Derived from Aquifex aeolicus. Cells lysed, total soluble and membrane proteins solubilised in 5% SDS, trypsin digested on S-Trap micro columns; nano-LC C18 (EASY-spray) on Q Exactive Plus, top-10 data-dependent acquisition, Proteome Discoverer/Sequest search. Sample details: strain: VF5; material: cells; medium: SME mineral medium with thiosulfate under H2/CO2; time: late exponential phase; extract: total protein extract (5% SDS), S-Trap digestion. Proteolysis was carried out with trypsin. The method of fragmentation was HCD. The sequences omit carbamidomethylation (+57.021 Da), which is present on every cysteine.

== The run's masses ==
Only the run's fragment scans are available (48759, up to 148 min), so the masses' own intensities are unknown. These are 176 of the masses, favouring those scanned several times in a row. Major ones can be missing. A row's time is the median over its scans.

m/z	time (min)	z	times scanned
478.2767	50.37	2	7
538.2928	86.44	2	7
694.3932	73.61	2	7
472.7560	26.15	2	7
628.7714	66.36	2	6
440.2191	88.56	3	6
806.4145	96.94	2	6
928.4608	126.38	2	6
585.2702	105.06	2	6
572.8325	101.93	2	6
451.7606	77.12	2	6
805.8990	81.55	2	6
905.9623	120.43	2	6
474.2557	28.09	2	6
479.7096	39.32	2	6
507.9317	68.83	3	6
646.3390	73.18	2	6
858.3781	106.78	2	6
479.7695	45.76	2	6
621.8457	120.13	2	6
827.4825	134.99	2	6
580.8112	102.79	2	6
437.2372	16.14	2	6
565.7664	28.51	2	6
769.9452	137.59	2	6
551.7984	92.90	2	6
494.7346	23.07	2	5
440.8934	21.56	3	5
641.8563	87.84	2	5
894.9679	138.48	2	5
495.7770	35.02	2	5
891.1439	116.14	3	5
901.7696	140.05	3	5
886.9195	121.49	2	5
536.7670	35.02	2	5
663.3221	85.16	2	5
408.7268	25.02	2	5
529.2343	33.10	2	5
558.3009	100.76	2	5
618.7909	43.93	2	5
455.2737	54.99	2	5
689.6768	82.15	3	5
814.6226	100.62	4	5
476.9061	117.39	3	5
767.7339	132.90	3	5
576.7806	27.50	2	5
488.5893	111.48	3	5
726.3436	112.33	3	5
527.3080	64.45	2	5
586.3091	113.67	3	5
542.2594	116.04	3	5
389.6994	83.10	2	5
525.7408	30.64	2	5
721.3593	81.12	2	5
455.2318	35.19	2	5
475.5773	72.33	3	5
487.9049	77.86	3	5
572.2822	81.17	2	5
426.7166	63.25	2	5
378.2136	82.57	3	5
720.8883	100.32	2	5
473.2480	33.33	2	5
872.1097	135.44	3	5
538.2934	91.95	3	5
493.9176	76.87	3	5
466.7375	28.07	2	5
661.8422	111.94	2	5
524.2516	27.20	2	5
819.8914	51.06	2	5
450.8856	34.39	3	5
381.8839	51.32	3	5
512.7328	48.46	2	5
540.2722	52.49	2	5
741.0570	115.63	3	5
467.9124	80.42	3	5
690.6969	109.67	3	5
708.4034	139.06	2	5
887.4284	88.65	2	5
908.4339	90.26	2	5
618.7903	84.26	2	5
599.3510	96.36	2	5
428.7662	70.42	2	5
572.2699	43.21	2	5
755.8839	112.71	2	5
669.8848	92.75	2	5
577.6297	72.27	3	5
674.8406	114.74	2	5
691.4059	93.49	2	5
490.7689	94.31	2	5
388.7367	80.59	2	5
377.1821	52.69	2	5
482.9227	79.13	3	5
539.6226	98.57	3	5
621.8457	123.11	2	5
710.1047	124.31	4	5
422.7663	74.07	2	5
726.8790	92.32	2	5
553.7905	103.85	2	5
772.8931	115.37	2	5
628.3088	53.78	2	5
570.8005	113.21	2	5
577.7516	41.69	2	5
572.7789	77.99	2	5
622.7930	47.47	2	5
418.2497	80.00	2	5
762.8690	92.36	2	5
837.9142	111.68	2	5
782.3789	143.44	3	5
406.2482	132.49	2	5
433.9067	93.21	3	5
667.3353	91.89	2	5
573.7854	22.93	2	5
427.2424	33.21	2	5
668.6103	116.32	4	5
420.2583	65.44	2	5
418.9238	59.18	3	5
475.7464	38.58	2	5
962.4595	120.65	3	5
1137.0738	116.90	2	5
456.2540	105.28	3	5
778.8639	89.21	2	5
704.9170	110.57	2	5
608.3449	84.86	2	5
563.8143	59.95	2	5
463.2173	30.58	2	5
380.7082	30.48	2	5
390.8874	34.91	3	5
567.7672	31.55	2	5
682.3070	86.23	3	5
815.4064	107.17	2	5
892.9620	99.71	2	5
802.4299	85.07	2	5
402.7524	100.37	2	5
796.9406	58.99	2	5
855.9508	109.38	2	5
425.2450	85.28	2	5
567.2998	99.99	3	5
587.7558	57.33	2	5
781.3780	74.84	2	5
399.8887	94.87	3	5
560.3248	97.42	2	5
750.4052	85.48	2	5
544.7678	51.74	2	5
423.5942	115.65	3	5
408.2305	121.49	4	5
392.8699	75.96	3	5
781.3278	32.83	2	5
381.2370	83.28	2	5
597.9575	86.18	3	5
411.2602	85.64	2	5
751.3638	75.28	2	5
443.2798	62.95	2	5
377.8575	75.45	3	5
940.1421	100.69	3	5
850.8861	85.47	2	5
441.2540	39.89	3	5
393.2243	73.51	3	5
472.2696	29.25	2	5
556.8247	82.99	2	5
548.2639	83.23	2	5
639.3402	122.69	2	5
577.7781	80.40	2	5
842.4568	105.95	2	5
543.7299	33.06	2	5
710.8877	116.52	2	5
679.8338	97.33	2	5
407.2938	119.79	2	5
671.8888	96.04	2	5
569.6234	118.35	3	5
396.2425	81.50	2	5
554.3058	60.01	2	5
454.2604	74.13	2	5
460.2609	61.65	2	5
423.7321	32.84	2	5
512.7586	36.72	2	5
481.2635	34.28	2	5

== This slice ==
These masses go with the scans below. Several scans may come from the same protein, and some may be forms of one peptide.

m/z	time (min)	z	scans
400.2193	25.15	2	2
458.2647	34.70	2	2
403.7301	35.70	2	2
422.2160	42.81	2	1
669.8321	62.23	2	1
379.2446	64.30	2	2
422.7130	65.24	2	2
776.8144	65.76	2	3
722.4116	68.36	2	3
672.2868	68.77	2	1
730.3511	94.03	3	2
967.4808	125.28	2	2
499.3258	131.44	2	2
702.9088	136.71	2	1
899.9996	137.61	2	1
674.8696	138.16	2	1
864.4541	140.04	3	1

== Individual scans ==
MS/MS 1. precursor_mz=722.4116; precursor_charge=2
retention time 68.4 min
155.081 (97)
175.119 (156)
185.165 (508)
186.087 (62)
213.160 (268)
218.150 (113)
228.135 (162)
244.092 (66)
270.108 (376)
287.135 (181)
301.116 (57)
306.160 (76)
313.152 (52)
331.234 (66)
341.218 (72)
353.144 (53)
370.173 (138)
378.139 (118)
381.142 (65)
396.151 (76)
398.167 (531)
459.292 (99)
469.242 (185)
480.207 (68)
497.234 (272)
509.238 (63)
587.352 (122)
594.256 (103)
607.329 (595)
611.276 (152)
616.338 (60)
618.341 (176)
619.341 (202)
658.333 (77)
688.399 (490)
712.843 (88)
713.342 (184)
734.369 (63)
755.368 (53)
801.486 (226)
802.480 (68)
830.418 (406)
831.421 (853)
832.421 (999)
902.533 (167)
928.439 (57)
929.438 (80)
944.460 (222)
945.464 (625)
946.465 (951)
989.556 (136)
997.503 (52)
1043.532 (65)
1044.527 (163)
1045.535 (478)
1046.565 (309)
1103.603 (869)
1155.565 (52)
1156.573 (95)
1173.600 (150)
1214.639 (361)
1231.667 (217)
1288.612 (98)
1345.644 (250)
Fragment ions:
* 218.150 = y2
* 331.234 = y3
* 459.292 = y4
* 587.352 = y5
* 688.399 = y6
* 801.486 = y7
* 902.533 = y8
* 989.556 = y9
* 1103.603 = y11
* 1231.667 = y12
* 616.338 = y12++
* 213.160 = b2
* 341.218 = b3
* 1214.639 = y12-NH3
* 607.329 = y12-H2O++
* 185.165 = a2
Proposed peptide: IVQGGSTITQQLAK
Assignment confidence: confident, 99%

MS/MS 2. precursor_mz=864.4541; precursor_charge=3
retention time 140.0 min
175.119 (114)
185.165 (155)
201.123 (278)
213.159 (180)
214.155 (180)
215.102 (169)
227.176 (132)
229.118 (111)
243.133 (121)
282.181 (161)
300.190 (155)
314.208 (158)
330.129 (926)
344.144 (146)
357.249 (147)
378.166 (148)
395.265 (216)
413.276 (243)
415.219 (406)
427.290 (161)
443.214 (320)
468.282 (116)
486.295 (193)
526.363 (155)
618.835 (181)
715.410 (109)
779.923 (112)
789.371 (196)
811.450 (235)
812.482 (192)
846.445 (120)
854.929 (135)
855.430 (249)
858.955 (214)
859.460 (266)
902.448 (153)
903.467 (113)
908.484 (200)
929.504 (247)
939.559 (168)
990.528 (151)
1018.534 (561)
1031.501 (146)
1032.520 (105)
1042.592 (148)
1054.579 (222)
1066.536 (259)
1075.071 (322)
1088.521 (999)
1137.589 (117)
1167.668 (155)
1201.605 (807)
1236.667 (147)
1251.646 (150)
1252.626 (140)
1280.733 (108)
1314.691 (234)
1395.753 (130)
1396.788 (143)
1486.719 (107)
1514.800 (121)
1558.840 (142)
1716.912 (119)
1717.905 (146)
Fragment ions:
* 357.249 = y3
* 486.295 = y4
* 811.450 = y7
* 939.559 = y8
* 1054.579 = y9
* 1167.668 = y10
* 1280.733 = y11
* 1395.753 = y12
* 1558.840 = y13
* 779.923 = y13++
* 1716.912 = y15
* 858.955 = y15++
* 908.484 = y16++
* 1018.534 = y18++
* 1075.071 = y19++
* 215.102 = b2
* 330.129 = b3
* 443.214 = b4
* 468.282 = y4-H2O
* 415.219 = a4
* 344.144 = int(DDI)
* 859.460 = y15++ M+1
* 1717.905 = y15 M+1
Proposed peptide: VDDIIGYVSAYDLIDKPLDEPIK
Assignment confidence: confident, 99%

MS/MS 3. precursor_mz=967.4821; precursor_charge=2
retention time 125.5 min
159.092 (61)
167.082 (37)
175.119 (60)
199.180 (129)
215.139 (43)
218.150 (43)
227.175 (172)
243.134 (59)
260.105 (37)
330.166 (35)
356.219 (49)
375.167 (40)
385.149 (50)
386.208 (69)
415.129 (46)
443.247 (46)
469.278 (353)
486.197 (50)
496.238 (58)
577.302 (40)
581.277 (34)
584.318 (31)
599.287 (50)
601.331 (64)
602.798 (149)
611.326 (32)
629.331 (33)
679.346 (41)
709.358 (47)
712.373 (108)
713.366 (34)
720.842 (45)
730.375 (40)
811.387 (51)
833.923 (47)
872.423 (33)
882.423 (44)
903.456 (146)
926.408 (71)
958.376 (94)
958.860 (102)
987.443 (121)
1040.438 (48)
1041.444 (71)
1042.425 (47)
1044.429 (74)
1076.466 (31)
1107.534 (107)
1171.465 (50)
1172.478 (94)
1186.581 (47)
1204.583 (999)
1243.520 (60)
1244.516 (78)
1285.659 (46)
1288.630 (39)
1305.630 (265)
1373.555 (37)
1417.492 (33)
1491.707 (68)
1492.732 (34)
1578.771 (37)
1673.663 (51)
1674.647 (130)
Fragment ions:
* 218.150 = y2
* 496.238 = y4
* 811.387 = y7
* 882.423 = y8
* 1107.534 = y10
* 1204.583 = y11
* 602.798 = y11++
* 1305.630 = y12
* 1491.707 = y13
* 1578.771 = y14
* 227.175 = b2
* 356.219 = b3
* 443.247 = b4
* 629.331 = b5
* 730.375 = b6
* 577.302 = y5-H2O
* 1186.581 = y11-H2O
* 1288.630 = y12-NH3
* 611.326 = b5-H2O
* 712.373 = b6-H2O
* 199.180 = a2
* 601.331 = a5
* 215.139 = int(LE-CO)
* 243.134 = int(LE)
* 330.166 = int(LES)
* 375.167 = int(SWT)
* 159.092 = W immonium
Proposed peptide: LLESWTPPQASEVYDAK
Assignment confidence: confident, 99%

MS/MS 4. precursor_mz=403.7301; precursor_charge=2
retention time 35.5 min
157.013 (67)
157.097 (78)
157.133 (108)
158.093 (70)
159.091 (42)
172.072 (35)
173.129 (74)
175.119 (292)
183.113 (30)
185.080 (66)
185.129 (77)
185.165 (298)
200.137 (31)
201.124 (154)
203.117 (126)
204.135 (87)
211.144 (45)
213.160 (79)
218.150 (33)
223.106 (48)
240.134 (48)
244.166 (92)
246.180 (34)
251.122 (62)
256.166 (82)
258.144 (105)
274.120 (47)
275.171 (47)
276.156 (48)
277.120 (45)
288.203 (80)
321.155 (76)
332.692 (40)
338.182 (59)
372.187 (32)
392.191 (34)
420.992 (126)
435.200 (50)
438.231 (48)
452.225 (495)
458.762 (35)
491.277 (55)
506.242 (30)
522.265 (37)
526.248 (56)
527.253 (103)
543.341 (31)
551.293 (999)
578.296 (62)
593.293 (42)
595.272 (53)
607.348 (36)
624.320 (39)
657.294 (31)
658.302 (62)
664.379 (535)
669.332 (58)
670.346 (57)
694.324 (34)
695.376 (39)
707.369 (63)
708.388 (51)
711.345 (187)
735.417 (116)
Fragment ions:
* 175.119 = y1
* 338.182 = y2
* 452.225 = y3
* 551.293 = y4
* 664.379 = y5
* 332.692 = y5++
* 735.417 = y6
* 256.166 = b3
* 158.093 = y1-NH3
* 321.155 = y2-NH3
* 435.200 = y3-NH3
* 157.133 = int(AI-CO)
* 185.129 = int(AI)
* 185.165 = int(IV-CO)
* 213.160 = int(IV)
Proposed peptide: AAIVNYR
Assignment confidence: confident, 99%

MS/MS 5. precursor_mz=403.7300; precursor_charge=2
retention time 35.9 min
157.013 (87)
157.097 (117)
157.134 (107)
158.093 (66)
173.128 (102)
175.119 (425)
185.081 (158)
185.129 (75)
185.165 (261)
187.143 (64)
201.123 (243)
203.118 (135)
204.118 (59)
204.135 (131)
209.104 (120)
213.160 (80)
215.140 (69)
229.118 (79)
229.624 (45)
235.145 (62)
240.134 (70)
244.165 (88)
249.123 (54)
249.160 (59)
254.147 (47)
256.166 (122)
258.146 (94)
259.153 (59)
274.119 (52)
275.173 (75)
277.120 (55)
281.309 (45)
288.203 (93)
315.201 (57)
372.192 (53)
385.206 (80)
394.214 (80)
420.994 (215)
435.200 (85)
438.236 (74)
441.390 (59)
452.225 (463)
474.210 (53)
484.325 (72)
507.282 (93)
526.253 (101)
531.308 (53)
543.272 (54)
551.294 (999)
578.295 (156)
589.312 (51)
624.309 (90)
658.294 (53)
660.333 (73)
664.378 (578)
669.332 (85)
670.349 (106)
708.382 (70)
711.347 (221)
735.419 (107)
Same precursor as scan 4 and at about the same time. Recurring here: scan 4's b3, y1, y3, y4, y5 and y6.
Fragment ions:
* 175.119 = y1
* 452.225 = y3
* 551.294 = y4
* 664.378 = y5
* 735.419 = y6
* 256.166 = b3
* 158.093 = y1-NH3
* 435.200 = y3-NH3
Proposed peptide: AAIVNYR
Assignment confidence: confident, 99%

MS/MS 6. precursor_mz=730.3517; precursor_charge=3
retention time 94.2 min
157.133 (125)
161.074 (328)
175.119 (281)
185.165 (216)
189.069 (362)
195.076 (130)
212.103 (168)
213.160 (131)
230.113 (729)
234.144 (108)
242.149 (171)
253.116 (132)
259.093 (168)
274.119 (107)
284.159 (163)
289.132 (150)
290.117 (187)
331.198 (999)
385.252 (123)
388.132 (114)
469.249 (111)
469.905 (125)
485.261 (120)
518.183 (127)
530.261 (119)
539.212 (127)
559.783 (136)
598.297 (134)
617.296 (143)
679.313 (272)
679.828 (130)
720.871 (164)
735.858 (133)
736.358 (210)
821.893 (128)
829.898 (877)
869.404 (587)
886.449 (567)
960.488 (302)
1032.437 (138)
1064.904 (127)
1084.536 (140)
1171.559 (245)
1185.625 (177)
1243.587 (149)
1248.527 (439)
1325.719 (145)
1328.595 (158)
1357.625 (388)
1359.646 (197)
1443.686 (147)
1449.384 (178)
Fragment ions:
* 234.144 = y2
* 331.198 = y3
* 869.404 = y7
* 1084.536 = y9
* 1171.559 = y10
* 1357.625 = y12
* 679.313 = y12++
* 735.858 = y13++
* 829.898 = y15++
* 886.449 = y16++
* 189.069 = b2
* 290.117 = b3
* 161.074 = a2
* 212.103 = int(TQ-H2O)
* 230.113 = int(TQ)
* 242.149 = int(QI)
* 539.212 = int(PYYD)
* 736.358 = y13++ M+1
Proposed peptide: GMTQISTIDASSKPYYDPSK
Assignment confidence: confident, 99%

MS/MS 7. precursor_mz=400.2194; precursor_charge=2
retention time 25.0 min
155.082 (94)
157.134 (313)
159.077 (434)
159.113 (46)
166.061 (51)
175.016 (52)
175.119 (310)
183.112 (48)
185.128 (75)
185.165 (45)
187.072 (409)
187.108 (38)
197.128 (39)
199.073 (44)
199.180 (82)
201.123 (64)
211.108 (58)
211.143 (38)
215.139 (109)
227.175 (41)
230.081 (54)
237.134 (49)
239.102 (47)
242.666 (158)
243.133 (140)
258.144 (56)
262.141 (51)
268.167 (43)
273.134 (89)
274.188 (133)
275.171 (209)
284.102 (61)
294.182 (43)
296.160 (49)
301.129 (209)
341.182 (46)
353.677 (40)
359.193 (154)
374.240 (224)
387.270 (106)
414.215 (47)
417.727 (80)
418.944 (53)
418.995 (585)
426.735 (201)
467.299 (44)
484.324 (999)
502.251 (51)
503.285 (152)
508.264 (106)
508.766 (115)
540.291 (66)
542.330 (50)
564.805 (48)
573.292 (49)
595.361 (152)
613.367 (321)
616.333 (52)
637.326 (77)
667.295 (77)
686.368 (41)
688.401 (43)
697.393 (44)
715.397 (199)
Fragment ions:
* 175.119 = y1
* 274.188 = y2
* 387.270 = y3
* 484.324 = y4
* 242.666 = y4++
* 613.367 = y5
* 187.072 = b2
* 467.299 = y4-NH3
* 595.361 = y5-H2O
* 159.077 = a2
Proposed peptide: GEEPLVR
Assignment confidence: confident, 99%

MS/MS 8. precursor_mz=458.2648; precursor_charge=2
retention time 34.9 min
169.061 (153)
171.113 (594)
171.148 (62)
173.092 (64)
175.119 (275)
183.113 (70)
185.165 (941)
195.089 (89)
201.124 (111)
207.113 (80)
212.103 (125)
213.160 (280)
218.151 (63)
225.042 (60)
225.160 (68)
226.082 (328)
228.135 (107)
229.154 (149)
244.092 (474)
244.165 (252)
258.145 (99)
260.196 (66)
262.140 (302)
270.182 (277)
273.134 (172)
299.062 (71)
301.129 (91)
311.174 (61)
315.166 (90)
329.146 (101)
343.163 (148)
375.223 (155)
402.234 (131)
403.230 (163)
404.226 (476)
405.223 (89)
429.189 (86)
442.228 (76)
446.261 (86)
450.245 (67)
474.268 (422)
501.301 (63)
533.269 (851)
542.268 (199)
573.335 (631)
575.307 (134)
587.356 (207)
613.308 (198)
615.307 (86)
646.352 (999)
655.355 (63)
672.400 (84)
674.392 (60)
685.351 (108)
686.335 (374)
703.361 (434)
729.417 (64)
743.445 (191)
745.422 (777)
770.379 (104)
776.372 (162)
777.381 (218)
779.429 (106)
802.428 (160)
Fragment ions:
* 175.119 = y1
* 404.226 = y4
* 533.269 = y5
* 646.352 = y6
* 745.422 = y7
* 171.113 = b2
* 270.182 = b3
* 315.166 = y6-NH3++
Proposed peptide: AVVLEGTAR
Assignment confidence: confident, 98%
Likely also present: HGAYLLDK/2 at m/z 458.75, with b2 195.089, y2 262.140, y3 375.223, b4 429.189, b6 655.355, b7 770.379, y7 779.429

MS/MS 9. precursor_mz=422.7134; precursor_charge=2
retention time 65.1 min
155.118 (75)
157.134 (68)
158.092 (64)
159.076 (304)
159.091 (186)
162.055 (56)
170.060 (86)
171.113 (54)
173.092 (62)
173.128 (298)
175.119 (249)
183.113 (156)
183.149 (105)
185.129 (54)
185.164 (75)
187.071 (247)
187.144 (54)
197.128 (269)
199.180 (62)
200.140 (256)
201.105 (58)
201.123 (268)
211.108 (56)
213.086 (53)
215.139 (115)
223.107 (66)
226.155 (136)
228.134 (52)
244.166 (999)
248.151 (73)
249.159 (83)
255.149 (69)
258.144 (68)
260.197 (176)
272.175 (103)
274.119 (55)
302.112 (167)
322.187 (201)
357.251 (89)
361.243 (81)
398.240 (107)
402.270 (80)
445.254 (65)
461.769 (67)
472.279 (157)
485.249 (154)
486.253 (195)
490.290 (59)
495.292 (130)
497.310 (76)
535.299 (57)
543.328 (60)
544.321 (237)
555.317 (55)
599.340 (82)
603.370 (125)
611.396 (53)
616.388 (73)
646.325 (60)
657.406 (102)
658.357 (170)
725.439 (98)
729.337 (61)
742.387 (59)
Fragment ions:
* 244.166 = y2
* 357.251 = y3
* 543.328 = y4
* 658.357 = y5
* 187.071 = b2
* 226.155 = y2-H2O
* 159.076 = a2
* 159.091 = W immonium
Proposed peptide: GEDWIPK
Assignment confidence: confident, 99%

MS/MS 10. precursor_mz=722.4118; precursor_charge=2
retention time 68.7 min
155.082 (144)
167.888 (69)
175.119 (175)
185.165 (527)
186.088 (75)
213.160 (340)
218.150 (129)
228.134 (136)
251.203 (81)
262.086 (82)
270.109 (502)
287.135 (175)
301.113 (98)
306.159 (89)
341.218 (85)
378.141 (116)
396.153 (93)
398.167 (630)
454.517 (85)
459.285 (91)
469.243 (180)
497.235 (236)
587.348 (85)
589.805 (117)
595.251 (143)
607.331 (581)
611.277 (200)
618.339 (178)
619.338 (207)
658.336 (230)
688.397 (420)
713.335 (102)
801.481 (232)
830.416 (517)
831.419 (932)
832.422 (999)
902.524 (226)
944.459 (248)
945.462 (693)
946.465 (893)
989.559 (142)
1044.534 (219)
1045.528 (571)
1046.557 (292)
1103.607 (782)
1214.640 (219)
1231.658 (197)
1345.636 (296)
Same precursor as scan 1 and at about the same time. Shared peaks include scan 1's y4, y5, y6, y7, y8, y9, y11 and y12.
Fragment ions:
* 218.150 = y2
* 459.285 = y4
* 587.348 = y5
* 688.397 = y6
* 801.481 = y7
* 902.524 = y8
* 989.559 = y9
* 1103.607 = y11
* 1231.658 = y12
* 213.160 = b2
* 341.218 = b3
* 1214.640 = y12-NH3
* 607.331 = y12-H2O++
* 185.165 = a2
Proposed peptide: IVQGGSTITQQLAK
Assignment confidence: confident, 99%

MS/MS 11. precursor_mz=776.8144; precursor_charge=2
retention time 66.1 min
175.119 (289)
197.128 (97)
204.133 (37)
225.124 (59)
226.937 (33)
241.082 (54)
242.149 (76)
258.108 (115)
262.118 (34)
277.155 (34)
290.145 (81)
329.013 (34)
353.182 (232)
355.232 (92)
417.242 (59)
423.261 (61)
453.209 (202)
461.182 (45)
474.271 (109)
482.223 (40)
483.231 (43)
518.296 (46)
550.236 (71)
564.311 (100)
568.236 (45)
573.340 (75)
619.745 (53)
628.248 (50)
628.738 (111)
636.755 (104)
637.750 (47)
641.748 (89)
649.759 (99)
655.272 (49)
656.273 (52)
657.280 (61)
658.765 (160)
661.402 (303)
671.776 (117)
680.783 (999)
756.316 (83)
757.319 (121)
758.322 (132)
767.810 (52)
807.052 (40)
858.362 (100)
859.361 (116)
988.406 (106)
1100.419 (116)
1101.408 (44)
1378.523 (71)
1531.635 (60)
Fragment ions: no ion series assigned
Proposed peptide: no reliable match

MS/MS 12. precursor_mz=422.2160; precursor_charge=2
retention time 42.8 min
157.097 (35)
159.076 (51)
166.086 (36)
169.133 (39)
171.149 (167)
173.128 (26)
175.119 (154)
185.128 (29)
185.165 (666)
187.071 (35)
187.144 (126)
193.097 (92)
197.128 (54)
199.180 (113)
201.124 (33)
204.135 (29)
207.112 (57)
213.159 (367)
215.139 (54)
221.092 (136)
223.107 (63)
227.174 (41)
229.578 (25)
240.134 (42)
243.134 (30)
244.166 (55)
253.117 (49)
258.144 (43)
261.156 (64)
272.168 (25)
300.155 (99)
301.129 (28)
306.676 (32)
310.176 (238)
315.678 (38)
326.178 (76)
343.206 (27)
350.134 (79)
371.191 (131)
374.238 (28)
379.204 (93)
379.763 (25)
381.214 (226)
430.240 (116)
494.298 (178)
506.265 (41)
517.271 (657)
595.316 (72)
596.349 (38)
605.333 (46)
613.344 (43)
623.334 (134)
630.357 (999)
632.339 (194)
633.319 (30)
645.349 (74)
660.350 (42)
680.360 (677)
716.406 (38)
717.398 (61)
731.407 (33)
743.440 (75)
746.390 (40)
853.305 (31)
Fragment ions:
* 310.176 = y2
* 381.214 = y3
* 494.298 = y4
* 623.334 = y5
* 680.360 = y6
* 221.092 = b2
* 350.134 = b3
* 605.333 = y5-H2O
* 193.097 = a2
* 300.155 = int(GEI)
* 371.191 = int(GEIA)
Proposed peptide: YGEIAYK
Assignment confidence: confident, 99%
Likely also present: VLISSPAR/2 at m/z 421.76, with y1 175.119, b2 213.159, y3 343.206, y4 430.240, y5 517.271, y6 630.357, y7 743.440

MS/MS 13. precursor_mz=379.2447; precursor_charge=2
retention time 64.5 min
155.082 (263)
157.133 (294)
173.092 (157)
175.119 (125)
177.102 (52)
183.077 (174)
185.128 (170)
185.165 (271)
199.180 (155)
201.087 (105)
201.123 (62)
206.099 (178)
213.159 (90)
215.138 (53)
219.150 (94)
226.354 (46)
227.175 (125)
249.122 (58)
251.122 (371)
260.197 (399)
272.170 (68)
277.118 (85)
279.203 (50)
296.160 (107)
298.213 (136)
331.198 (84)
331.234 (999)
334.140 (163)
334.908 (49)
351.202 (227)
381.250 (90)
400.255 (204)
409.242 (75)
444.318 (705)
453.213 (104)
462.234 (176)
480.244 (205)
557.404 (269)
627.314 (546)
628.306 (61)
Fragment ions:
* 260.197 = y2
* 331.234 = y3
* 444.318 = y4
* 557.404 = y5
* 279.203 = y5++
* 201.087 = b2
* 183.077 = b2-H2O
* 296.160 = b3-H2O
* 409.242 = b4-H2O
* 173.092 = a2
* 298.213 = int(ALL)
Proposed peptide: EALLAIK
Assignment confidence: fairly confident, 90%

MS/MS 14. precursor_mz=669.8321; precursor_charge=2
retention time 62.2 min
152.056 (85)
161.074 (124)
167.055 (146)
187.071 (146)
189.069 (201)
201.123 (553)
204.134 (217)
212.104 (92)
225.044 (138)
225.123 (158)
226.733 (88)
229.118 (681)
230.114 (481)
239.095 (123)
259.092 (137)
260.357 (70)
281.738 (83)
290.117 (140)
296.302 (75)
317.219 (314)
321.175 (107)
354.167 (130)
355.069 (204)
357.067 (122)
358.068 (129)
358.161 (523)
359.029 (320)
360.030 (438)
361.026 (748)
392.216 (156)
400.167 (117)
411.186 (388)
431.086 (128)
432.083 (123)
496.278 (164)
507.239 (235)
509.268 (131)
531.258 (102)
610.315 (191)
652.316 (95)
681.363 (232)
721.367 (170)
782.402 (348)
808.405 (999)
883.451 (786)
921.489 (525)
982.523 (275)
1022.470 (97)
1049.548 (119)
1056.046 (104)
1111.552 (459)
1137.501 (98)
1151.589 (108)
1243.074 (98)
Relative to scan 6, the neutral mass is about 850.38 Da lighter. The peaks in common include that scan's b2 and b3. Moved by the same mass: scan 6's y10 to 321.175 (y3 here), y12 to 507.239 (y5 here).
Fragment ions:
* 321.175 = y3
* 392.216 = y4
* 507.239 = y5
* 721.367 = y7
* 808.405 = y8
* 921.489 = y9
* 1049.548 = y10
* 189.069 = b2
* 290.117 = b3
* 531.258 = b5
* 400.167 = b4-H2O
* 161.074 = a2
Proposed peptide: GMTQISTIDASSK
Assignment confidence: confident, 99%

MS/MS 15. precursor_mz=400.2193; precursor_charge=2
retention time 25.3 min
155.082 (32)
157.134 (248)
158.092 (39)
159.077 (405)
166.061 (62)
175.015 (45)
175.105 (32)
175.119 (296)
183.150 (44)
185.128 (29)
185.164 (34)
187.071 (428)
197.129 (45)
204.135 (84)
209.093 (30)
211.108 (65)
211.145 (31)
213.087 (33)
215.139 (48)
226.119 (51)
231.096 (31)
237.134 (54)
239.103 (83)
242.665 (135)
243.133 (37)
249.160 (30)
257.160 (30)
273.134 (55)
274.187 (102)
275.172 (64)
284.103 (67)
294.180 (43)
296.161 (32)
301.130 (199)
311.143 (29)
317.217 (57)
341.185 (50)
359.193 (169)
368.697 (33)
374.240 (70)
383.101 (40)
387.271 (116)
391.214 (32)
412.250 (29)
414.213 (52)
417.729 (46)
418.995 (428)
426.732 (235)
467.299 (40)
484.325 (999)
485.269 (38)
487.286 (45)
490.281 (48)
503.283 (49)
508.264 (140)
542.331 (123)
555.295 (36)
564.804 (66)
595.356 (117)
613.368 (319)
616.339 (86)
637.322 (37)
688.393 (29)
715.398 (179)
The same precursor as scan 7 and at about the same time. The peaks in common include scan 7's b2, y1, y2, y3, y4, y4++ and y5.
Fragment ions:
* 175.119 = y1
* 274.187 = y2
* 387.271 = y3
* 484.325 = y4
* 242.665 = y4++
* 613.368 = y5
* 187.071 = b2
* 158.092 = y1-NH3
* 257.160 = y2-NH3
* 467.299 = y4-NH3
* 595.356 = y5-H2O
* 159.077 = a2
* 391.214 = parent-H2O++
* 183.150 = int(PL-CO)
* 211.145 = int(PL)
Proposed peptide: GEEPLVR
Assignment confidence: confident, 99%

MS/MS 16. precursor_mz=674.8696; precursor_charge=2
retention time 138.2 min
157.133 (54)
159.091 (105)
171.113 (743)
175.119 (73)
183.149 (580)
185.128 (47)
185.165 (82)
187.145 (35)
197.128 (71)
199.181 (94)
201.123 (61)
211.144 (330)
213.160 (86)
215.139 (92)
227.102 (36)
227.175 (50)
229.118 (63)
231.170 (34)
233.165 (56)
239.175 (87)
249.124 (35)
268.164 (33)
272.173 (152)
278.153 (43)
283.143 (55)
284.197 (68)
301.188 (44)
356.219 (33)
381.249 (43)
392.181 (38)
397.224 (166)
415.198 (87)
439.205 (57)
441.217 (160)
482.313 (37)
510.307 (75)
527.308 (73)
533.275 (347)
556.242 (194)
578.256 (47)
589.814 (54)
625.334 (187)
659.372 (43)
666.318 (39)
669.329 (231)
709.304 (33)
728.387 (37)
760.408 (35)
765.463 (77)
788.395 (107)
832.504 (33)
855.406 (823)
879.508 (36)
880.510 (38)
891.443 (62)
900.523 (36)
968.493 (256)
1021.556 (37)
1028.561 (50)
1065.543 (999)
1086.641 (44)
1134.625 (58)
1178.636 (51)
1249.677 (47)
Fragment ions:
* 278.153 = y2
* 441.217 = y3
* 556.242 = y4
* 669.329 = y5
* 855.406 = y6
* 968.493 = y7
* 1065.543 = y8
* 533.275 = y8++
* 1178.636 = y9
* 589.814 = y9++
* 1249.677 = y10
* 625.334 = y10++
* 171.113 = b2
* 284.197 = b3
* 381.249 = b4
* 157.133 = int(AL-CO)
* 183.149 = int(LP-CO)
* 185.128 = int(AL)
* 201.123 = int(ID-CO)
* 211.144 = int(LP)
* 229.118 = int(ID)
* 392.181 = int(IDY)
* 397.224 = int(PIW)
* 415.198 = int(WID)
* 510.307 = int(LPIW)
* 578.256 = int(WIDY)
* 788.395 = int(PIWIDY)
* 159.091 = W immonium
Proposed peptide: VALPIWIDYMK
Assignment confidence: confident, 99%

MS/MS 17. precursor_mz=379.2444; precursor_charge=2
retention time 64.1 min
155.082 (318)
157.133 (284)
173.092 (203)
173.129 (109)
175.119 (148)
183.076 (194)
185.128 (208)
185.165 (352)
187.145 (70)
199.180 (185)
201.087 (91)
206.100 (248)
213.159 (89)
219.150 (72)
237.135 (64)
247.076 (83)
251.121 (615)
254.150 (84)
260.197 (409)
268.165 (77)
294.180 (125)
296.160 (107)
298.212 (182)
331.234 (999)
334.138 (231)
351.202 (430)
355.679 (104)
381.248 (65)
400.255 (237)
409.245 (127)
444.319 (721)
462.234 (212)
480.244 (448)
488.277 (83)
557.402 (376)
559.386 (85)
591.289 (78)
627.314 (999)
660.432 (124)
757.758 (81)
Same precursor as scan 13 and at about the same time. Shared peaks include scan 13's b2, y2, y3, y4 and y5.
Fragment ions:
* 260.197 = y2
* 331.234 = y3
* 444.319 = y4
* 557.402 = y5
* 201.087 = b2
* 183.076 = b2-H2O
* 296.160 = b3-H2O
* 409.245 = b4-H2O
* 173.092 = a2
* 298.212 = int(ALL)
Proposed peptide: EALLAIK
Assignment confidence: fairly confident, 95%

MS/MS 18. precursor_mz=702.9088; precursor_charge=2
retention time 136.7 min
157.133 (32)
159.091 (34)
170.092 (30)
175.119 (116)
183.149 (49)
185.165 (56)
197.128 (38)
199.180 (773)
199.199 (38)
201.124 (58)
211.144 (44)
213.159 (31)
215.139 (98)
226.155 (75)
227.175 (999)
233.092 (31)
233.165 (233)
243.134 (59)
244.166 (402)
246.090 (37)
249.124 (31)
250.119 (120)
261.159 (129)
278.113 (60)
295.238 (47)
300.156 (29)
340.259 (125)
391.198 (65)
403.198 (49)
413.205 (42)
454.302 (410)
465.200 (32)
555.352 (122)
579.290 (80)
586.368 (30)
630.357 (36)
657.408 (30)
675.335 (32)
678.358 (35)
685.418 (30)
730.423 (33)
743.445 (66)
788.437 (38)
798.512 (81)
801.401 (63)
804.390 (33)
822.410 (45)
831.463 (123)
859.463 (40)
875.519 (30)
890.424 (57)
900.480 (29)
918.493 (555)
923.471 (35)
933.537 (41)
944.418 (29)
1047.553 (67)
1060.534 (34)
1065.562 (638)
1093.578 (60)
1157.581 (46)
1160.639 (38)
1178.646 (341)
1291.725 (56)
Fragment ions:
* 244.166 = y2
* 454.302 = y4
* 555.352 = y5
* 831.463 = y7
* 918.493 = y8
* 1065.562 = y9
* 1178.646 = y10
* 1291.725 = y11
* 227.175 = b2
* 340.259 = b3
* 226.155 = y2-H2O
* 900.480 = y8-H2O
* 1047.553 = y9-H2O
* 1160.639 = y10-H2O
* 199.180 = a2
* 183.149 = int(PL-CO)
* 211.144 = int(PL)
* 233.165 = int(IF-CO)
* 249.124 = int(FT)
* 261.159 = int(IF)
* 465.200 = int(SEFT)
Proposed peptide: ILIFSEFTPLPK
Assignment confidence: confident, 99%

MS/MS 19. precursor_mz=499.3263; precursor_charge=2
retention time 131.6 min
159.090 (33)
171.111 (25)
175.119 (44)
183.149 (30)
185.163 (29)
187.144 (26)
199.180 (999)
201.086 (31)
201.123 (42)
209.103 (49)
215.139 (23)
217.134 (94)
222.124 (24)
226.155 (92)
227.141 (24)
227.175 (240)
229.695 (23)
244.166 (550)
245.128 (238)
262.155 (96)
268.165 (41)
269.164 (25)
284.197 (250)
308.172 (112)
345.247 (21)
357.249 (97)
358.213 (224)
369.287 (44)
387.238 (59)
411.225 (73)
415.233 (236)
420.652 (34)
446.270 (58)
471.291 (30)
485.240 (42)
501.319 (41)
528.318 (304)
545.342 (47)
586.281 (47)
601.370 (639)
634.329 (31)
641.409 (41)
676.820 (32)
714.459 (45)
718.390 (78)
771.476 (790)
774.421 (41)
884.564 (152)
Fragment ions:
* 244.166 = y2
* 357.249 = y3
* 601.370 = y5
* 714.459 = y6
* 771.476 = y7
* 884.564 = y8
* 227.175 = b2
* 284.197 = b3
* 226.155 = y2-H2O
* 227.141 = y2-NH3
* 199.180 = a2
* 171.111 = int(IG)
* 217.134 = int(PF-CO)
* 245.128 = int(PF)
* 268.165 = int(GLP)
* 358.213 = int(LPF)
* 415.233 = int(GLPF)
Proposed peptide: IIGLPFLPK
Assignment confidence: confident, 99%

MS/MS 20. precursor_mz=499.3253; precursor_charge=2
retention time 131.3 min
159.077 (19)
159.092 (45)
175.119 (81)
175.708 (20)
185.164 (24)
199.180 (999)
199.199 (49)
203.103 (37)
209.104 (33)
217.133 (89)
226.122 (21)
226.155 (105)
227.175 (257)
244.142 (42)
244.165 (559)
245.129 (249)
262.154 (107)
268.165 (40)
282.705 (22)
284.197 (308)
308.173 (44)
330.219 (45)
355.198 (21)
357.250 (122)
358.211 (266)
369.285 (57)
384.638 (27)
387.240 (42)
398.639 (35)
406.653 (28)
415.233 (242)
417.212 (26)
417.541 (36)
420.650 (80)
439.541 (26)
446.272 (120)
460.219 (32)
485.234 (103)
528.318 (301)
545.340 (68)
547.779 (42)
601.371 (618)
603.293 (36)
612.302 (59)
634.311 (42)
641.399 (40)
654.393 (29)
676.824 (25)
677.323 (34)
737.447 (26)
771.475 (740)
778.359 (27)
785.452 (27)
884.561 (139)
Same precursor as scan 19 and at about the same time. Shared peaks include that scan's b2, b3, y2, y3, y5, y7 and y8.
Fragment ions:
* 244.165 = y2
* 357.250 = y3
* 601.371 = y5
* 771.475 = y7
* 884.561 = y8
* 227.175 = b2
* 284.197 = b3
* 641.399 = b6
* 226.155 = y2-H2O
* 199.180 = a2
* 217.133 = int(PF-CO)
* 245.129 = int(PF)
* 268.165 = int(GLP)
* 358.211 = int(LPF)
* 415.233 = int(GLPF)
Proposed peptide: IIGLPFLPK
Assignment confidence: confident, 99%

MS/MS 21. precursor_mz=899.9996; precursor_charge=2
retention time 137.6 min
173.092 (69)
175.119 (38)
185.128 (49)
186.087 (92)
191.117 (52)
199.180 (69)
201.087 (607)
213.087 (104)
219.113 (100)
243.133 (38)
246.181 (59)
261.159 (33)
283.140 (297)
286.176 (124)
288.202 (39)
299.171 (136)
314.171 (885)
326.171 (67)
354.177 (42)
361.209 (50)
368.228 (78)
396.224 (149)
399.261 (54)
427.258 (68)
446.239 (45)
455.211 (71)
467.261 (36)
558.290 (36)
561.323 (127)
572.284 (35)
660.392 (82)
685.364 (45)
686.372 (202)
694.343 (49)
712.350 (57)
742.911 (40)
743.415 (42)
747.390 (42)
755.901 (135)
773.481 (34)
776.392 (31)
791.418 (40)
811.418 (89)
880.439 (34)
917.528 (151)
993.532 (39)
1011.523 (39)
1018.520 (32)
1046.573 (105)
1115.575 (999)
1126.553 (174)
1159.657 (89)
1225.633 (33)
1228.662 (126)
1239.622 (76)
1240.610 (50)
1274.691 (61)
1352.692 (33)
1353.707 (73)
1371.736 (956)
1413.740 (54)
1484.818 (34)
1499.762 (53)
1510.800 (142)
Fragment ions:
* 246.181 = y2
* 361.209 = y3
* 561.323 = y5
* 660.392 = y6
* 773.481 = y7
* 917.528 = y9
* 1046.573 = y10
* 1159.657 = y11
* 1274.691 = y12
* 1371.736 = y13
* 686.372 = y13++
* 1484.818 = y14
* 742.911 = y14++
* 201.087 = b2
* 314.171 = b3
* 427.258 = b4
* 173.092 = a2
* 286.176 = a3
* 399.261 = a4
* 213.087 = int(PD)
* 243.133 = int(EI)
* 326.171 = int(IPD)
* 455.211 = int(PDLE)
* 743.415 = y14++ M+1
Proposed peptide: AEIIPDLEGSLVSIDVK isolated at M+1
Assignment confidence: confident, 99%

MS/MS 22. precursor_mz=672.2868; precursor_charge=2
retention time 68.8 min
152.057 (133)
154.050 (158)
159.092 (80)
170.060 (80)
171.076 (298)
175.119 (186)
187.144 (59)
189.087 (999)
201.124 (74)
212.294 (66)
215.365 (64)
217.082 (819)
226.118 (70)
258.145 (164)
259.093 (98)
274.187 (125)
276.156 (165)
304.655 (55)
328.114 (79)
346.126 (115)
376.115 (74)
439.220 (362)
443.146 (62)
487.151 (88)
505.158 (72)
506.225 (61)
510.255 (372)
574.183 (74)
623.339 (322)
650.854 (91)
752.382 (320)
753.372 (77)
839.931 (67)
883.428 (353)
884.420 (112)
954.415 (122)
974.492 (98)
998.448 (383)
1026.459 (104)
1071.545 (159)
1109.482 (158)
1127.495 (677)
Fragment ions:
* 276.156 = y2
* 439.220 = y3
* 510.255 = y4
* 623.339 = y5
* 752.382 = y6
* 883.428 = y7
* 998.448 = y8
* 1127.495 = y9
* 217.082 = b2
* 346.126 = b3
* 258.145 = y2-H2O
* 1109.482 = y9-H2O
* 328.114 = b3-H2O
* 443.146 = b4-H2O
* 574.183 = b5-H2O
* 189.087 = a2
* 259.093 = int(EE)
* 376.115 = int(EDM)
* 505.158 = int(EEDM)
Proposed peptide: SEEDMELAYEK
Assignment confidence: confident, 99%

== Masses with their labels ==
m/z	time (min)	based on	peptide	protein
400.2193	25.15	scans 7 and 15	GEEPLVR	hly3
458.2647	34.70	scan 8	AVVLEGTAR	mrcA
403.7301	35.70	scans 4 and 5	AAIVNYR	mrcA
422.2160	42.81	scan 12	YGEIAYK	mrcA
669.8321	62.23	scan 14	GMTQISTIDASSK	mrcA
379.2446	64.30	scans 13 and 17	EALLAIK	mrcA
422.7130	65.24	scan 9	GEDWIPK	mrcA
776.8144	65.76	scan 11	unlabelled	-
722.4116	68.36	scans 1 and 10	IVQGGSTITQQLAK	mrcA
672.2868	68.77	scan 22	SEEDMELAYEK	mrcA
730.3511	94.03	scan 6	GMTQISTIDASSKPYYDPSK	mrcA
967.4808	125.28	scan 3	LLESWTPPQASEVYDAK	mrcA
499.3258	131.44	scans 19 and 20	IIGLPFLPK	mrcA
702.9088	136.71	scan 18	ILIFSEFTPLPK	hly3
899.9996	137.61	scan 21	AEIIPDLEGSLVSIDVK isolated at M+1	mrcA
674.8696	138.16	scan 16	VALPIWIDYMK	mrcA
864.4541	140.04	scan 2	VDDIIGYVSAYDLIDKPLDEPIK	hly3

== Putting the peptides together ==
- Scans 1, 3, 4, 5, 6, 8, 9, 10, 12, 13, 14, 16, 17, 19, 20, 21 and 22: 13 peptides of Penicillin-binding protein 1A (mrcA, O66874). These scans cover residues 35-51, 101-107, 111-124, 140-146, 271-277, 308-327, 386-402, 446-472, 593-601 and 655-665 of its 726 residues.
- Scans 2, 7, 15 and 18: 3 peptides of Hemolysin (hly3, O66507). These scans cover residues 239-261, 267-278 and 322-328 of its 416 residues.